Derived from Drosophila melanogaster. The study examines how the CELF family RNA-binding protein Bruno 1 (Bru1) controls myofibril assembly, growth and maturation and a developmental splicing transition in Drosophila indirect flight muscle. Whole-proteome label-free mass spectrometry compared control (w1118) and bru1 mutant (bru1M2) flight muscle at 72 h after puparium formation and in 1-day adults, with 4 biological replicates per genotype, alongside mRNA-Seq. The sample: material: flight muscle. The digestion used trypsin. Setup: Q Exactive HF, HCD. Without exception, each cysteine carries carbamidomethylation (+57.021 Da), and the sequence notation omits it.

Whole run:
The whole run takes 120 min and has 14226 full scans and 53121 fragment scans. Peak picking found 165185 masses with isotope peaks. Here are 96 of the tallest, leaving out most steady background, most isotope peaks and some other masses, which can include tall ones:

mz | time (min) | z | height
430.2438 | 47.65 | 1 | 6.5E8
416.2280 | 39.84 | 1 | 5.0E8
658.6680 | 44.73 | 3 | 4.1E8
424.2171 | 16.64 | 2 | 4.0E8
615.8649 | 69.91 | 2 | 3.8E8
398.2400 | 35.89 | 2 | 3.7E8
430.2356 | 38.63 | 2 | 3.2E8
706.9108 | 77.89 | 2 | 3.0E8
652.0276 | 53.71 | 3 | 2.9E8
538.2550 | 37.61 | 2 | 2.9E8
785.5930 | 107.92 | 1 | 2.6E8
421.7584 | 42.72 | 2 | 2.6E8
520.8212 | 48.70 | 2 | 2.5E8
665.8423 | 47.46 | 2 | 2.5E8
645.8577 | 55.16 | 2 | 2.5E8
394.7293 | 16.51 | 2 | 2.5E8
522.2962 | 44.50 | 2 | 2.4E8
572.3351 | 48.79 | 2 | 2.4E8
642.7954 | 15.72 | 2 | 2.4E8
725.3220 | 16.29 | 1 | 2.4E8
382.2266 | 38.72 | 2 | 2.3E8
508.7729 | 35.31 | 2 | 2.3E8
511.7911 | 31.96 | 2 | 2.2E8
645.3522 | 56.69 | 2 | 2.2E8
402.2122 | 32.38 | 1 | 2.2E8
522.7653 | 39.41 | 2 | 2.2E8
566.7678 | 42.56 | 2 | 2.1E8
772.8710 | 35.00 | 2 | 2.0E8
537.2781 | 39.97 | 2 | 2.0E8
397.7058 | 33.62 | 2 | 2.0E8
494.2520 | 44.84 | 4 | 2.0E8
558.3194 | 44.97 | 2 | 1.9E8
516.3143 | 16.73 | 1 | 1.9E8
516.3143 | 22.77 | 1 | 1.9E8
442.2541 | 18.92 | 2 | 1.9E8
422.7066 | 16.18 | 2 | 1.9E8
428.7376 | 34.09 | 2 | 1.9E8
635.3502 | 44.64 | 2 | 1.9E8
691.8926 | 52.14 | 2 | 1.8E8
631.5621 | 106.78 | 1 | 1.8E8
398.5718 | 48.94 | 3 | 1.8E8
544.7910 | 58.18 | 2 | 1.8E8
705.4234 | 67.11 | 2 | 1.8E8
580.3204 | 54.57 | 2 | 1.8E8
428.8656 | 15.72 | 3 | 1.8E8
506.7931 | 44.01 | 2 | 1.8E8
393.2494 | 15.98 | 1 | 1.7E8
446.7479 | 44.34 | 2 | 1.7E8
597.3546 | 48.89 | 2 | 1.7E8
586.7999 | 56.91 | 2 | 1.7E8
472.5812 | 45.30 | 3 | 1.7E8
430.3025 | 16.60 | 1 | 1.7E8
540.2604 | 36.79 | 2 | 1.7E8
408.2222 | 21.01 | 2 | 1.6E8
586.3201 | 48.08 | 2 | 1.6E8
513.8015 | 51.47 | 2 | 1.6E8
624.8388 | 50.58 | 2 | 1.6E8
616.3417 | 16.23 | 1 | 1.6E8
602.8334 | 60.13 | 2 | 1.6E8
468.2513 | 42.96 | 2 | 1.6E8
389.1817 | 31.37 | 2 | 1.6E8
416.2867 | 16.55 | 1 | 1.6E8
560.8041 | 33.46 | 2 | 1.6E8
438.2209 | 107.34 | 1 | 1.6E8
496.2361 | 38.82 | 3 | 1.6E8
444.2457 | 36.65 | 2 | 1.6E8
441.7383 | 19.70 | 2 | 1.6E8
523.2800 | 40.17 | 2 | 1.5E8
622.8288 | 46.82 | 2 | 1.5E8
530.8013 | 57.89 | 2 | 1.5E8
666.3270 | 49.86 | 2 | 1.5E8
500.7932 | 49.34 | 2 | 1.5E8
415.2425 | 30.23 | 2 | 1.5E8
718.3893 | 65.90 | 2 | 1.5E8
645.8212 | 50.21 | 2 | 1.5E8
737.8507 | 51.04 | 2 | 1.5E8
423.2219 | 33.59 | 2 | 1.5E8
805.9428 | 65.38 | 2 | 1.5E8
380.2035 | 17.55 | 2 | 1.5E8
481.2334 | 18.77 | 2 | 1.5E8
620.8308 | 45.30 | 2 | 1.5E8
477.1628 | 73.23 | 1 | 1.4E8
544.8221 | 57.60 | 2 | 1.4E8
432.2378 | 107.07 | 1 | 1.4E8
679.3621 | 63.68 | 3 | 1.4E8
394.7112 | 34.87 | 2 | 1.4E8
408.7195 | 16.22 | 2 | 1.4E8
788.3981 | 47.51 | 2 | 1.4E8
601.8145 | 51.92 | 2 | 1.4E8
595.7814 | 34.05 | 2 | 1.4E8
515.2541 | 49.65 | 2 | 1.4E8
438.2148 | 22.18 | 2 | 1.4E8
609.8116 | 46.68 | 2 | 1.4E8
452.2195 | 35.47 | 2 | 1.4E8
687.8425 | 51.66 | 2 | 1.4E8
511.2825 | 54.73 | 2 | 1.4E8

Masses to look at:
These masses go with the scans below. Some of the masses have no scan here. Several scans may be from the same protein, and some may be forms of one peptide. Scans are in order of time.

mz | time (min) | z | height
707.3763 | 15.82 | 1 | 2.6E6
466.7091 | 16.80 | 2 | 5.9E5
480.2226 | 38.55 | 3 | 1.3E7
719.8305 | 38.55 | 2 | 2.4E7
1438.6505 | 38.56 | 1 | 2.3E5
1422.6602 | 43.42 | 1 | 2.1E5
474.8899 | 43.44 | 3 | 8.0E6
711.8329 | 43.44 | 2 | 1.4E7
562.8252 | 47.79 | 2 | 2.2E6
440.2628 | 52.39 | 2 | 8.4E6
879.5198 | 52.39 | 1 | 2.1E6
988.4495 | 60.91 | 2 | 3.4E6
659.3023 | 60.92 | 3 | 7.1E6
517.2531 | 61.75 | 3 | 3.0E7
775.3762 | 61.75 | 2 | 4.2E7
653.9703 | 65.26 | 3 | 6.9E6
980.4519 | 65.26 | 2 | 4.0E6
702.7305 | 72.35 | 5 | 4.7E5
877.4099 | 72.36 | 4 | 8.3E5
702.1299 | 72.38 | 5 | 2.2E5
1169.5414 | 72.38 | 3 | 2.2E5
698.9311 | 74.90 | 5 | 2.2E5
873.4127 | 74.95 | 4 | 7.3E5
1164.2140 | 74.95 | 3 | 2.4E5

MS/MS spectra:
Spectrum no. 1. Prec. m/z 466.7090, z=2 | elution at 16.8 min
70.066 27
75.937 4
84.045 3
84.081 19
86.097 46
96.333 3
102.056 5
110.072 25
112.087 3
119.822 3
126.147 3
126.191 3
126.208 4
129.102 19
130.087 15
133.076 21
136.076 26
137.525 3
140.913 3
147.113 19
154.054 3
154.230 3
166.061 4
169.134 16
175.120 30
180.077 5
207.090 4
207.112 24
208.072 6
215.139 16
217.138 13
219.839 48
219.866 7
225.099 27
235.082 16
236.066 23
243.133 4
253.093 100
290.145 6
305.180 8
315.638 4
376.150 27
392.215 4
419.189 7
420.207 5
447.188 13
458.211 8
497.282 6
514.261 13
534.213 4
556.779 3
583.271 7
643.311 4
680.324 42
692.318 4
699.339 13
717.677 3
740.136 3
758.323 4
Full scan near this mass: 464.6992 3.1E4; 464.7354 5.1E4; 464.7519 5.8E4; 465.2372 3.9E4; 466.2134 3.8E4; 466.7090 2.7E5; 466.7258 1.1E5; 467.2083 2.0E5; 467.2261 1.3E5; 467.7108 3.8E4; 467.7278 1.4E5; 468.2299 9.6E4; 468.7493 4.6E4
What each peak is:
147.113 y1 +K
305.180 y3 +AS
420.207 y4 +D
583.271 y5 +Y
680.324 y6 +P
253.093 b2 +DH
129.102 y1-H2O
130.087 y1-NH3
235.082 b2-H2O
225.099 a2
376.150 int(PYD)
447.188 int(PYDA)
70.066 imm(P)
84.081 imm(K-NH3)
110.072 imm(H)
136.076 imm(Y)
Top hit: DHPYDASK
Est. probability: 99%

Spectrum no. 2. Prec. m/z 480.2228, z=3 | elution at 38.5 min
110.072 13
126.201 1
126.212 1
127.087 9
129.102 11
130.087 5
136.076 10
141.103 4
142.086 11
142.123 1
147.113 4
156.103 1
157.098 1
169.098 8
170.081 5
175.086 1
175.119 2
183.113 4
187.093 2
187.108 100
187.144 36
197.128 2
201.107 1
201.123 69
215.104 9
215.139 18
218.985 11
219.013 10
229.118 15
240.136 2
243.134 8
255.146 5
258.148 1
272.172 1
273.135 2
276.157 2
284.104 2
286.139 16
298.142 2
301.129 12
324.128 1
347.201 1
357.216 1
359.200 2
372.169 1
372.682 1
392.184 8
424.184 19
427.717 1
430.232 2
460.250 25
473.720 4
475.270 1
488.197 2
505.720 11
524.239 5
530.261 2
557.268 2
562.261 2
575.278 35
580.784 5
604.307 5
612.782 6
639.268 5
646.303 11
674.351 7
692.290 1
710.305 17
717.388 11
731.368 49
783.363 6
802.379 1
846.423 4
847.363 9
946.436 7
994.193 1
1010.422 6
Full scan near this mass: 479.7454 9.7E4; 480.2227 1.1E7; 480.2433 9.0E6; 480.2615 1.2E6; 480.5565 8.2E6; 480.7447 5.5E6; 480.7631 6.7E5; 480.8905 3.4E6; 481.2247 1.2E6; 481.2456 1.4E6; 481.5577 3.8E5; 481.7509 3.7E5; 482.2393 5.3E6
What each peak is:
147.113 y1 +K
276.157 y2 +E
524.239 y4 +TM(ox)
639.268 y5 +D
710.305 y6 +A
847.363 y7 +H
424.184 y7^2
1010.422 y8 +Y
505.720 y8^2
562.261 y9^2 +I
612.782 y10^2 +T
215.104 b2 +DV
129.102 y1-H2O
130.087 y1-NH3
258.148 y2-H2O
646.303 y6-CH4SO
692.290 y6-H2O
783.363 y7-CH4SO
392.184 y7-CH4SO^2
946.436 y8-CH4SO
473.720 y8-CH4SO^2
530.261 y9-CH4SO^2
580.784 y10-CH4SO^2
298.142 b3-H2O
187.108 a2
372.169 int(YHA)
110.072 imm(H)
136.076 imm(Y)
Top hit: DVTIYHADTM(ox)EK
Est. probability: 99%
Another precursor seems to contribute: DLGVDTSPR (2+, m/z 480.24): y1 175.119, b2 229.118, y2 272.172, b3 286.139, y4 460.250, y5 575.278, y6 674.351, y7 731.368

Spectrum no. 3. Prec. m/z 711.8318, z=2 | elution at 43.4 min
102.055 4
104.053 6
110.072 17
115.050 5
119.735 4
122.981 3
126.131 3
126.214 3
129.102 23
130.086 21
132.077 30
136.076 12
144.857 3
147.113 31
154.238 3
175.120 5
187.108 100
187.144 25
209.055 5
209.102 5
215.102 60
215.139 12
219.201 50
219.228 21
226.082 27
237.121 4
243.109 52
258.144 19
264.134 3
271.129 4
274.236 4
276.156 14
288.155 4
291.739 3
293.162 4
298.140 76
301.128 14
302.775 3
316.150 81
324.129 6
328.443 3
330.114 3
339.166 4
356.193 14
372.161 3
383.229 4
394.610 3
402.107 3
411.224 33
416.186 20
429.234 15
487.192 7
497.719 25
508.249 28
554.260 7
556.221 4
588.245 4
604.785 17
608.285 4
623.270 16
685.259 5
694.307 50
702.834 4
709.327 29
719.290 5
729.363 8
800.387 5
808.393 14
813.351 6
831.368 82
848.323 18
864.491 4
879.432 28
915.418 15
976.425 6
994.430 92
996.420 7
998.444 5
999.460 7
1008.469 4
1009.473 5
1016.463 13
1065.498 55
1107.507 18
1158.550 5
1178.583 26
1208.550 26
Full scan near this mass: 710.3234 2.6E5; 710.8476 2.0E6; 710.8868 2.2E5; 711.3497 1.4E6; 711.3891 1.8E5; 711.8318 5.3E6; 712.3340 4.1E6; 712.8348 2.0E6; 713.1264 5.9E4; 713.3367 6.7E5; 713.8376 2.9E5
Compared with scan 2, the neutral mass is about 16.00 Da lighter. Recurring here: that scan's b2, y1 and y2. Shifted by that mass, divided by the ion's charge: that scan's y4 to 508.249, y5 to 623.270, y6 to 694.307, y7 to 831.368, y7^2 to 416.186.
What each peak is:
147.113 y1 +K
276.156 y2 +E
508.249 y4 +TM
623.270 y5 +D
694.307 y6 +A
831.368 y7 +H
416.186 y7^2
994.430 y8 +Y
497.719 y8^2
1107.507 y9 +I
554.260 y9^2
1208.550 y10 +T
604.785 y10^2
215.102 b2 +DV
316.150 b3 +T
429.234 b4 +I
729.363 b6 +YH
800.387 b7 +A
915.418 b8 +D
1016.463 b9 +T
129.102 y1-H2O
130.086 y1-NH3
258.144 y2-H2O
813.351 y7-H2O
976.425 y8-H2O
298.140 b3-H2O
411.224 b4-H2O
187.108 a2
288.155 a3
702.834 precursor-H2O^2
187.144 int(TI-CO)
209.102 int(HA)
215.139 int(TI)
301.128 int(YH)
324.129 int(HAD)
487.192 int(YHAD)
102.055 imm(E)
104.053 imm(M)
110.072 imm(H)
136.076 imm(Y)
Top hit: DVTIYHADTMEK
Est. probability: 99%
Another precursor seems to contribute: NQLGEAVTSCSVR (2+, m/z 710.85): y1 175.120, b2 243.109, b3 356.193, y5 608.285, y6 709.327, y7 808.393, y8 879.432, y10 1065.498, y11 1178.583

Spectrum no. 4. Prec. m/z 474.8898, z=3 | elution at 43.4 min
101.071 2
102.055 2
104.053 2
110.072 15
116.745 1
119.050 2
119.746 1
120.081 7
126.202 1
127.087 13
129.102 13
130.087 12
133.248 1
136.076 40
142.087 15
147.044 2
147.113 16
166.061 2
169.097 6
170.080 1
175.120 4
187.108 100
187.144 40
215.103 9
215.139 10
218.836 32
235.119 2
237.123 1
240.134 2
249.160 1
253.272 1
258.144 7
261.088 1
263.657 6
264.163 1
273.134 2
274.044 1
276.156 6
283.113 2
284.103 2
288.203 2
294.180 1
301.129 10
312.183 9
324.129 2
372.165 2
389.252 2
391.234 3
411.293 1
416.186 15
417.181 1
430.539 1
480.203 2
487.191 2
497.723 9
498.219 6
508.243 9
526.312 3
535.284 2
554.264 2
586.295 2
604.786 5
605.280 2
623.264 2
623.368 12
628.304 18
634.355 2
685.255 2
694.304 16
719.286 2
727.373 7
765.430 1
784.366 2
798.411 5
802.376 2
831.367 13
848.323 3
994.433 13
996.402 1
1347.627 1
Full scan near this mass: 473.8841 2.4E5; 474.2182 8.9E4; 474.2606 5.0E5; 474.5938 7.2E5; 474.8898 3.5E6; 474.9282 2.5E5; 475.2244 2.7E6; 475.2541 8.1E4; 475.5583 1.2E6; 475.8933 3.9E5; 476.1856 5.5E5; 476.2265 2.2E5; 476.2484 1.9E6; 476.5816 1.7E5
Same neutral mass as scan 3, at another charge and at about the same time. The peaks in common include scan 3's y5, y6, y7, y7^2, y8, y8^2, y9^2 and y10^2.
What each peak is:
147.113 y1 +K
276.156 y2 +E
508.243 y4 +TM
623.264 y5 +D
694.304 y6 +A
831.367 y7 +H
416.186 y7^2
994.433 y8 +Y
497.723 y8^2
554.264 y9^2 +I
604.786 y10^2 +T
215.103 b2 +DV
129.102 y1-H2O
130.087 y1-NH3
258.144 y2-H2O
187.108 a2
187.144 int(TI-CO)
215.139 int(TI)
261.088 int(ME)
273.134 int(YH-CO)
301.129 int(YH)
324.129 int(HAD)
372.165 int(YHA)
487.191 int(YHAD)
102.055 imm(E)
104.053 imm(M)
110.072 imm(H)
136.076 imm(Y)
Top hit: DVTIYHADTMEK
Est. probability: 99%

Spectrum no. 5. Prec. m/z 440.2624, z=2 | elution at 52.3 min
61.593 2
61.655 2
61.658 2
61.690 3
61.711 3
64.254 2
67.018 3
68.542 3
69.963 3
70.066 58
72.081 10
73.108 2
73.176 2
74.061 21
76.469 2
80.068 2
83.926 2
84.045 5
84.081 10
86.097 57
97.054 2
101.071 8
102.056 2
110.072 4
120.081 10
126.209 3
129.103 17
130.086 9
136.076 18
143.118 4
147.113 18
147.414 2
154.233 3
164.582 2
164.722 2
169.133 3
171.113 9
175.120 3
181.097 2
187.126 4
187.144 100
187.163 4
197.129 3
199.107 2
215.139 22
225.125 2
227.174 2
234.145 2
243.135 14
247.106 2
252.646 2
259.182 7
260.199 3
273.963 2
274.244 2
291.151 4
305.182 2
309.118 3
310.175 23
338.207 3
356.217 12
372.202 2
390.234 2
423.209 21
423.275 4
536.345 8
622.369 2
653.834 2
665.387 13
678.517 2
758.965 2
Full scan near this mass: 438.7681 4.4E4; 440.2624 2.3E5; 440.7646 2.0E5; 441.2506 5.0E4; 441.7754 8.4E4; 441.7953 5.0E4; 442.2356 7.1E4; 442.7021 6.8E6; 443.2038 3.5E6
What each peak is:
147.113 y1 +K
310.175 y2 +Y
536.345 y4 +LL
665.387 y5 +E
215.139 b2 +TL
129.103 y1-H2O
130.086 y1-NH3
197.129 b2-H2O
74.061 a1
187.144 a2
225.125 int(LE-H2O)
227.174 int(LL)
243.135 int(LE)
338.207 int(LEL-H2O)
356.217 int(LEL)
84.045 imm(E-H2O)
84.081 imm(K-NH3)
86.097 imm(L/I)
102.056 imm(E)
136.076 imm(Y)
Top hit: TLELLYK
Est. probability: 95%

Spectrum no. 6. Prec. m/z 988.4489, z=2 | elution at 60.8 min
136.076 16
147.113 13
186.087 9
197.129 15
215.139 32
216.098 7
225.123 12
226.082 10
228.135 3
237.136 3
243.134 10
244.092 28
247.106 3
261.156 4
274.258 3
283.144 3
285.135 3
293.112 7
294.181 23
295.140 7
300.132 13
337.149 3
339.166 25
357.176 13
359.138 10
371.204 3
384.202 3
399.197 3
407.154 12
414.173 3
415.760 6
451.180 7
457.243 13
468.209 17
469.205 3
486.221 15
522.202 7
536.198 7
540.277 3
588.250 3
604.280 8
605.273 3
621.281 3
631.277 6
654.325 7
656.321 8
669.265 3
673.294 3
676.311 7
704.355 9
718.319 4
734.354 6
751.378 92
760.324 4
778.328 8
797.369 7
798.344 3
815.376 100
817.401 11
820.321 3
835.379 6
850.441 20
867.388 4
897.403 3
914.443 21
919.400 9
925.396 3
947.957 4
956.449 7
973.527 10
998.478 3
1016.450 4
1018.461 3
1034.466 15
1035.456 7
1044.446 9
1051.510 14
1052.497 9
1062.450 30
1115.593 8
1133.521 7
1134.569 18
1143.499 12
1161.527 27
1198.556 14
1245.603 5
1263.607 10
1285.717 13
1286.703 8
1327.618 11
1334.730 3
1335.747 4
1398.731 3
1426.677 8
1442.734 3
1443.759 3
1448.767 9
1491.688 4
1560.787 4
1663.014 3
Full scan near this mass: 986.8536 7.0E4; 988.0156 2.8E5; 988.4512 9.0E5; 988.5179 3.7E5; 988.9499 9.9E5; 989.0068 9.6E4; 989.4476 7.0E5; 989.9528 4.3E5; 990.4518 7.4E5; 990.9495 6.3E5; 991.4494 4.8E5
What each peak is:
147.113 y1 +K
294.181 y2 +F
457.243 y3 +Y
604.280 y4 +M(ox)
718.319 y5 +N
815.376 y6 +P
914.443 y7 +V
1051.510 y8 +H
1198.556 y9 +F
1327.618 y10 +E
867.388 y13^2 +NEY
243.134 b2 +EI
357.176 b3 +N
486.221 b4 +E
778.328 b6 +YE
925.396 b7 +F
1062.450 b8 +H
1161.527 b9 +V
760.324 b12^2 +PNM(ox)
540.277 y4-CH4SO
654.325 y5-CH4SO
751.378 y6-CH4SO
798.344 y6-NH3
850.441 y7-CH4SO
897.403 y7-NH3
1034.466 y8-NH3
1134.569 y9-CH4SO
1263.607 y10-CH4SO
1426.677 y11-CH4SO
225.123 b2-H2O
339.166 b3-H2O
468.209 b4-H2O
631.277 b5-H2O
1044.446 b8-H2O
1143.499 b9-H2O
621.281 b10-NH3^2
215.139 a2
1133.521 a9
956.449 precursor-CH4SO^2
197.129 int(VP)
216.098 int(NE-CO)
226.082 int(NE-H2O)
228.135 int(IN)
237.136 int(HV)
244.092 int(NE)
285.135 int(FH)
293.112 int(EY)
359.138 int(PNM(ox))
384.202 int(FHV)
407.154 int(NEY)
522.202 int(PNM(ox)Y)
536.198 int(NEYE)
669.265 int(PNM(ox)YF)
136.076 imm(Y)
Top hit: EINEYEFHVPNM(ox)YFK
Est. probability: 99%

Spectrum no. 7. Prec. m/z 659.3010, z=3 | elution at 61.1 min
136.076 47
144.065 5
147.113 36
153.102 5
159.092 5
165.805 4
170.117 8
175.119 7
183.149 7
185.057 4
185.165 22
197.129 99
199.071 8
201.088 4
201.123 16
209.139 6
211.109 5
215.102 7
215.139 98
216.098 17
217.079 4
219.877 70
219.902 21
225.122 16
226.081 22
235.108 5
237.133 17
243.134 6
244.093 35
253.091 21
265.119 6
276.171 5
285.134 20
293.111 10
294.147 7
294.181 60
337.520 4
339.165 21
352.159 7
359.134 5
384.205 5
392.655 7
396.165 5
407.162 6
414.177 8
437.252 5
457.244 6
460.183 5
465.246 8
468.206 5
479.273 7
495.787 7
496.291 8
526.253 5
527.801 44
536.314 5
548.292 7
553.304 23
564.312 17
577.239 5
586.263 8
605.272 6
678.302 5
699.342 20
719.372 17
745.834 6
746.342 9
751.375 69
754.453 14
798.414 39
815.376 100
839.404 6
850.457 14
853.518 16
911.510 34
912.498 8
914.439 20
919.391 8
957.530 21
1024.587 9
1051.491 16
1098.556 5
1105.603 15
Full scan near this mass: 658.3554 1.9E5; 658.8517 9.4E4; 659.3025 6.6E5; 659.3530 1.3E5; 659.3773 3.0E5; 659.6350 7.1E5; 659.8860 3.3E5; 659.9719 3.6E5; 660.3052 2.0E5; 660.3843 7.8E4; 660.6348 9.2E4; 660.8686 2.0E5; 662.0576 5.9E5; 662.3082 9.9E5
Same neutral mass as scan 6, at another charge and at about the same time. Recurring here: scan 6's b2, y1, y2, y3, y6, y7 and y8.
What each peak is:
147.113 y1 +K
294.181 y2 +F
457.244 y3 +Y
815.376 y6 +PNM(ox)
914.439 y7 +V
1051.491 y8 +H
526.253 y8^2
745.834 y11^2 +YEF
243.134 b2 +EI
276.171 y2-H2O
751.375 y6-CH4SO
225.122 b2-H2O
339.165 b3-H2O
468.206 b4-H2O
678.302 b11-NH3^2
215.139 a2
384.205 int(FHV)
396.165 int(EFH-H2O)
414.177 int(EFH)
577.239 int(YEFH)
136.076 imm(Y)
746.342 y11^2 13C
Top hit: EINEYEFHVPNM(ox)YFK
Est. probability: 99%

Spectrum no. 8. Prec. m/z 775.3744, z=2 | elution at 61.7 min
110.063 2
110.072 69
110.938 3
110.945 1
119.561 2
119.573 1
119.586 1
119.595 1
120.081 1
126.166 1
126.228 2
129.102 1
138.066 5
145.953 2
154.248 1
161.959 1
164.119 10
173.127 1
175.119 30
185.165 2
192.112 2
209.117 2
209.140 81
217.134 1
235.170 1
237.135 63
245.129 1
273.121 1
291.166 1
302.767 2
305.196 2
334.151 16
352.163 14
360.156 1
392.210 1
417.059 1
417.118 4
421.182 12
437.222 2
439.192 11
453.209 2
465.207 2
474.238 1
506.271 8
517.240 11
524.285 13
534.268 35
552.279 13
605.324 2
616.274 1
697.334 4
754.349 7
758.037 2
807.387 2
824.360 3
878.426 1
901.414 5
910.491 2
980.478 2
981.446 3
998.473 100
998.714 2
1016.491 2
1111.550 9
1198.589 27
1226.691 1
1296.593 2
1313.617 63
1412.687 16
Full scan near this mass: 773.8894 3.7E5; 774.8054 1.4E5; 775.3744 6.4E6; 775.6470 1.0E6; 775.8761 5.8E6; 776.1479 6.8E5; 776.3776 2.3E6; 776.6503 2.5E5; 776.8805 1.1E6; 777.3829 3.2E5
What each peak is:
175.119 y1 +R
437.222 y3 +FD
534.268 y4 +P
697.334 y5 +Y
754.349 y6 +G
901.414 y7 +F
998.473 y8 +P
1111.550 y9 +L
1198.589 y10 +S
1313.617 y11 +D
1412.687 y12 +V
237.135 b2 +HV
352.163 b3 +D
439.192 b4 +S
552.279 b5 +L
1016.491 b9
273.121 y2-NH3
517.240 y4-NH3
980.478 y8-H2O
981.446 y8-NH3
1296.593 y11-NH3
334.151 b3-H2O
421.182 b4-H2O
209.140 a2
524.285 a5
217.134 int(PF-CO)
245.129 int(PF)
360.156 int(PFD)
110.072 imm(H)
120.081 imm(F)
Top hit: HVDSLPFGYPFDR
Est. probability: 99%

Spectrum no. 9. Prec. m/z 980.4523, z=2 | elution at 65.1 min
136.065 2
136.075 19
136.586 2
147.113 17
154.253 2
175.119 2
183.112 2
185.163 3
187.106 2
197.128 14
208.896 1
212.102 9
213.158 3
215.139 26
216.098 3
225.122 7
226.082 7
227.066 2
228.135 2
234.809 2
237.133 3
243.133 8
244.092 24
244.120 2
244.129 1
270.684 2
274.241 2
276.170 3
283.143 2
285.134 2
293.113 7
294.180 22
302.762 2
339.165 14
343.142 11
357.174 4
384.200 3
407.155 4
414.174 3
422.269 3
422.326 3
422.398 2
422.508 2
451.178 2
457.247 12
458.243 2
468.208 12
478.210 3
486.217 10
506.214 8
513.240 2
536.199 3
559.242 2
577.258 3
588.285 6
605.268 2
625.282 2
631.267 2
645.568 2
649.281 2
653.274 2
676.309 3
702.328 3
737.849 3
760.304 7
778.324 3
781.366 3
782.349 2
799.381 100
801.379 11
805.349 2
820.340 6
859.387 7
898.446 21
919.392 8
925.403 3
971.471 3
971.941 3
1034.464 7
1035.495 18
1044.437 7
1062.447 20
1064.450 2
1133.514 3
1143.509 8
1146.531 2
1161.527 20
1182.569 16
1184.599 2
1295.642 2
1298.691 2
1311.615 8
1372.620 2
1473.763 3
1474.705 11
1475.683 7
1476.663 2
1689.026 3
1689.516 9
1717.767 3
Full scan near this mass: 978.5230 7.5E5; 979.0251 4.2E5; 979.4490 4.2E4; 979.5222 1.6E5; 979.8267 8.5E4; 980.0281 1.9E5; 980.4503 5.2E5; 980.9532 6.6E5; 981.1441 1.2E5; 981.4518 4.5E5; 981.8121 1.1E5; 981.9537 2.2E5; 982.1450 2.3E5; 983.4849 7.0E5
Against scan 7, the neutral mass is about 15.99 Da lighter. Shared peaks include scan 7's b2, y1, y2 and y3. Moved by the same mass, divided by the ion's charge: that scan's y6 to 799.381, y7 to 898.446, y8 to 1035.495, y11^2 to 737.849.
What each peak is:
147.113 y1 +K
294.180 y2 +F
457.247 y3 +Y
588.285 y4 +M
702.328 y5 +N
799.381 y6 +P
898.446 y7 +V
1035.495 y8 +H
1182.569 y9 +F
1311.615 y10 +E
1474.705 y11 +Y
737.849 y11^2
1717.767 y13 +NE
859.387 y13^2
243.133 b2 +EI
357.174 b3 +N
486.217 b4 +E
649.281 b5 +Y
778.324 b6 +E
925.403 b7 +F
1062.447 b8 +H
1161.527 b9 +V
1372.620 b11 +PN
276.170 y2-H2O
782.349 y6-NH3
225.122 b2-H2O
339.165 b3-H2O
468.208 b4-H2O
631.267 b5-H2O
760.304 b6-H2O
1044.437 b8-H2O
1143.509 b9-H2O
215.139 a2
971.941 precursor-NH3^2
197.128 int(VP)
212.102 int(PN)
216.098 int(NE-CO)
226.082 int(NE-H2O)
228.135 int(IN)
237.133 int(HV)
244.092 int(NE)
285.134 int(FH)
293.113 int(EY)
343.142 int(PNM)
384.200 int(FHV)
407.155 int(NEY)
414.174 int(EFH)
536.199 int(NEYE)
653.274 int(PNMYF)
136.075 imm(Y)
Top hit: EINEYEFHVPNMYFK
Est. probability: 99%

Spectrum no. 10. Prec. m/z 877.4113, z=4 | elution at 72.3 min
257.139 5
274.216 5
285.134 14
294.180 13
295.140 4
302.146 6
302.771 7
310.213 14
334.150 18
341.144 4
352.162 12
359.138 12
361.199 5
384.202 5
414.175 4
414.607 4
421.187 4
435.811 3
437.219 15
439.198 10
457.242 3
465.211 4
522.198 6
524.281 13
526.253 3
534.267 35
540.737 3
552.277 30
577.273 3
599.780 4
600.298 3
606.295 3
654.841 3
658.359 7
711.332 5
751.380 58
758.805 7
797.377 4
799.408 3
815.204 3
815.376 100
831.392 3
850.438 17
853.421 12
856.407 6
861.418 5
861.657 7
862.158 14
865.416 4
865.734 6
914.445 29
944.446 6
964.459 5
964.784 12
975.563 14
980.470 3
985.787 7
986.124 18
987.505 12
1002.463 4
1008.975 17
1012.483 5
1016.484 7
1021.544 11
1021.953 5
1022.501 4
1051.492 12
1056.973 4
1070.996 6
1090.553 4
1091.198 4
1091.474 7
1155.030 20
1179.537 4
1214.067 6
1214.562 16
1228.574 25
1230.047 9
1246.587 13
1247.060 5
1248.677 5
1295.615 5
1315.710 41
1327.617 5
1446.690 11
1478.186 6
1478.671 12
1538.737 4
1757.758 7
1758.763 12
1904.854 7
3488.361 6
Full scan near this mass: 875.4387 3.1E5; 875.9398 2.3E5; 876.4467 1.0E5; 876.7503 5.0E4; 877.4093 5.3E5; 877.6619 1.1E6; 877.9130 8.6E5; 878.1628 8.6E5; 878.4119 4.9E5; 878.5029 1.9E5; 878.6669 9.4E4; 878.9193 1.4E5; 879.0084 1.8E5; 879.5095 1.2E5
Against scan 6, this peptide measures about 1530.73 Da heavier. The peaks in common include scan 6's y2, y3, y6, y7, y8 and y10.
What each peak is:
294.180 y2 +FK
457.242 y3 +Y
815.376 y6 +PNM(ox)
914.445 y7 +V
1051.492 y8 +H
526.253 y8^2
599.780 y9^2 +F
1327.617 y10 +E
711.332 y16^3
1478.186 y23^2
985.787 y23^3
352.162 b3 +HVD
439.198 b4 +S
552.277 b5 +L
853.421 b8 +PFG
1016.484 b9 +Y
944.446 b16^2
1008.975 b17^2 +E
1155.030 b19^2 +YE
1228.574 b20^2 +F
751.380 y6-CH4SO
987.505 y8-CH4SO
334.150 b3-H2O
421.187 b4-H2O
534.267 b5-H2O
524.281 a5
257.139 int(FH-CO)
285.134 int(FH)
359.138 int(PNM(ox))
384.202 int(FHV)
414.175 int(EFH)
465.211 int(PFGY)
522.198 int(PNM(ox)Y)
986.124 y23^3 13C
Top hit: HVDSLPFGYPFDREINEYEFHVPNM(ox)YFK
Est. probability: 99%

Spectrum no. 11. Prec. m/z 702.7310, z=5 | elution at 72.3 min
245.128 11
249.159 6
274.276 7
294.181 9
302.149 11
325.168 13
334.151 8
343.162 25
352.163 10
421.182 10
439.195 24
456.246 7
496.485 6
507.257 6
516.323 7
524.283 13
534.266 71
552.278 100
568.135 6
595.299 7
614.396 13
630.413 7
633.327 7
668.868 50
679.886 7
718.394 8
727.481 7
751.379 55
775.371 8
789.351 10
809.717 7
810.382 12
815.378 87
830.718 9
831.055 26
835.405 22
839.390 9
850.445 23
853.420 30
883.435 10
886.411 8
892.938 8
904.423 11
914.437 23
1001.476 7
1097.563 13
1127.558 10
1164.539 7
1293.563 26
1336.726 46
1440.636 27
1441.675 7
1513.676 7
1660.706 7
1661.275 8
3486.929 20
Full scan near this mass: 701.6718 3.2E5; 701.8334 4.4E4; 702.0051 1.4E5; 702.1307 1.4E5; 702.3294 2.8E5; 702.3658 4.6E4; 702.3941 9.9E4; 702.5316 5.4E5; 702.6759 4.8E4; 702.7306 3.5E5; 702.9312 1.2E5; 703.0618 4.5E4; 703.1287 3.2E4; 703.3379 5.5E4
What each peak is:
294.181 y2 +FK
815.378 y6
914.437 y7 +V
831.055 y19^3
904.423 y21^3 +GY
352.163 b3 +HVD
439.195 b4 +S
552.278 b5 +L
325.168 b6^2 +P
853.420 b8 +FG
751.379 y6-CH4SO
850.445 y7-CH4SO
334.151 b3-H2O
421.182 b4-H2O
534.266 b5-H2O
835.405 b8-H2O
524.283 a5
245.128 int(PF)
302.149 int(PFG)
Top hit: HVDSLPFGYPFDREINEYEFHVPNM(ox)YFK picked at isotope +3
Est. probability: 85%
Could also be: HVDSLPFGYPFDREIN(deam)EYEFHVPNM(ox)YFK picked at isotope +2, 5%
The extra dalton could be deamidation or an isotope peak.

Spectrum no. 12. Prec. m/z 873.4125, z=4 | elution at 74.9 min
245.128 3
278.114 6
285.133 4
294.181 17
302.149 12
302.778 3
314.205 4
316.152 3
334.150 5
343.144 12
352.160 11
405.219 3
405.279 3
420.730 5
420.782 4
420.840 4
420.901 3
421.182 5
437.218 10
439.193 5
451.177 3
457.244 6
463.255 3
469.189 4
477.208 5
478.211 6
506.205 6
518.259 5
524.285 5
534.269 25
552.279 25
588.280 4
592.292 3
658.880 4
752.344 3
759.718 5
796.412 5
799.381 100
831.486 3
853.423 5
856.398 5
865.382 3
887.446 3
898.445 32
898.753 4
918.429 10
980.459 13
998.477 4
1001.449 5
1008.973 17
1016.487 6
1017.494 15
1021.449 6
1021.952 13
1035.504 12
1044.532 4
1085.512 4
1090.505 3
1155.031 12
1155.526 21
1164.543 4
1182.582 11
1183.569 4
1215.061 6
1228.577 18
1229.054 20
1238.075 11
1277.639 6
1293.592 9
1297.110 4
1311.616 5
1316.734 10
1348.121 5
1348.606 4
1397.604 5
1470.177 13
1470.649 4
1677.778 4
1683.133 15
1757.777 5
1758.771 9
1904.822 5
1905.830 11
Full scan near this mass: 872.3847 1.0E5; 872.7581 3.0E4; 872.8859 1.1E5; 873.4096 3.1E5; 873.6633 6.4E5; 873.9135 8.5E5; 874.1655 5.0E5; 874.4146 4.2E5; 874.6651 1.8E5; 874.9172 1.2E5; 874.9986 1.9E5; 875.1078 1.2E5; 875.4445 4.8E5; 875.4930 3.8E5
Compared with scan 10, this peptide measures about 16.00 Da lighter. Recurring here: scan 10's b5, b8, b9, b17^2, b19^2, b20^2, y2 and y3. Moved by the same mass, divided by the ion's charge: scan 10's y6 to 799.381, y7 to 898.445, y8 to 1035.504, y8^2 to 518.259, y10 to 1311.616.
What each peak is:
294.181 y2 +FK
457.244 y3 +Y
588.280 y4 +M
799.381 y6 +PN
898.445 y7 +V
1035.504 y8 +H
518.259 y8^2
1182.582 y9 +F
1311.616 y10 +E
980.459 y15^2
1238.075 y19^2
1348.121 y21^2 +GY
1470.177 y23^2 +PF
1085.512 y26^3 +DSL
352.160 b3 +HVD
439.193 b4 +S
552.279 b5 +L
796.412 b7 +PF
853.423 b8 +G
1016.487 b9 +Y
887.446 b15^2
1008.973 b17^2 +NE
1090.505 b18^2 +Y
1155.031 b19^2 +E
1228.577 b20^2 +F
1297.110 b21^2 +H
1293.592 y10-H2O
1229.054 y19-H2O^2
334.150 b3-H2O
421.182 b4-H2O
534.269 b5-H2O
998.477 b9-H2O
524.285 a5
245.128 int(PF)
285.133 int(FH)
302.149 int(PFG)
316.152 int(DSL)
343.144 int(PNM)
506.205 int(PNMY)
1155.526 b19^2 13C
Top hit: HVDSLPFGYPFDREINEYEFHVPNMYFK
Est. probability: 99%

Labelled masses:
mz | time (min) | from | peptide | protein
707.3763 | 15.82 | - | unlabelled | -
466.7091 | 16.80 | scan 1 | DHPYDASK | Vha14-1
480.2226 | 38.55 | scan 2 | DVTIYHADTM(ox)EK | Lsp1alpha
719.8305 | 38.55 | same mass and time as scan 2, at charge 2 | DVTIYHADTM(ox)EK | Lsp1alpha
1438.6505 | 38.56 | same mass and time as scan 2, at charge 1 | DVTIYHADTM(ox)EK | Lsp1alpha
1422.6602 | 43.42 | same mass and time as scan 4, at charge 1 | DVTIYHADTMEK | Lsp1alpha
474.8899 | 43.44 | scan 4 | DVTIYHADTMEK | Lsp1alpha
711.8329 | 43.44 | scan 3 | DVTIYHADTMEK | Lsp1alpha
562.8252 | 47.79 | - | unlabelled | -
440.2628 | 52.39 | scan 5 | TLELLYK | Mpcp1
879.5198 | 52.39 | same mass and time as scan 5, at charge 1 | TLELLYK | Mpcp1
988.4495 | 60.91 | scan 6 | EINEYEFHVPNM(ox)YFK | Lsp1alpha
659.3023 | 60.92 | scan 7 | EINEYEFHVPNM(ox)YFK | Lsp1alpha
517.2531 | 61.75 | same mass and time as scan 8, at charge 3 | HVDSLPFGYPFDR | Lsp1alpha
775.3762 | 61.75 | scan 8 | HVDSLPFGYPFDR | Lsp1alpha
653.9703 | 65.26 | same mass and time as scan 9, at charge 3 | EINEYEFHVPNMYFK | Lsp1alpha
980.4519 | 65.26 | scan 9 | EINEYEFHVPNMYFK | Lsp1alpha
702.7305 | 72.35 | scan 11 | HVDSLPFGYPFDREINEYEFHVPNM(ox)YFK picked at isotope +3 | Lsp1alpha
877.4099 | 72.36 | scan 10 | HVDSLPFGYPFDREINEYEFHVPNM(ox)YFK | Lsp1alpha
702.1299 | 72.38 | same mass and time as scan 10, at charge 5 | HVDSLPFGYPFDREINEYEFHVPNM(ox)YFK | Lsp1alpha
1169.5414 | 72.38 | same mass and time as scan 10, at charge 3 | HVDSLPFGYPFDREINEYEFHVPNM(ox)YFK | Lsp1alpha
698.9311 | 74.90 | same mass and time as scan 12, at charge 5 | HVDSLPFGYPFDREINEYEFHVPNMYFK | Lsp1alpha
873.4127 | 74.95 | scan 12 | HVDSLPFGYPFDREINEYEFHVPNMYFK | Lsp1alpha
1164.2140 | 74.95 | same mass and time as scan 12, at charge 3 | HVDSLPFGYPFDREINEYEFHVPNMYFK | Lsp1alpha

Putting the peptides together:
- Scans 2, 3, 4, 6, 7, 8, 9, 10, 11 and 12: 4 peptides of Larval serum protein 1 alpha chain (Lsp1alpha, P11995). These scans cover residues 749-788 of its 816 residues.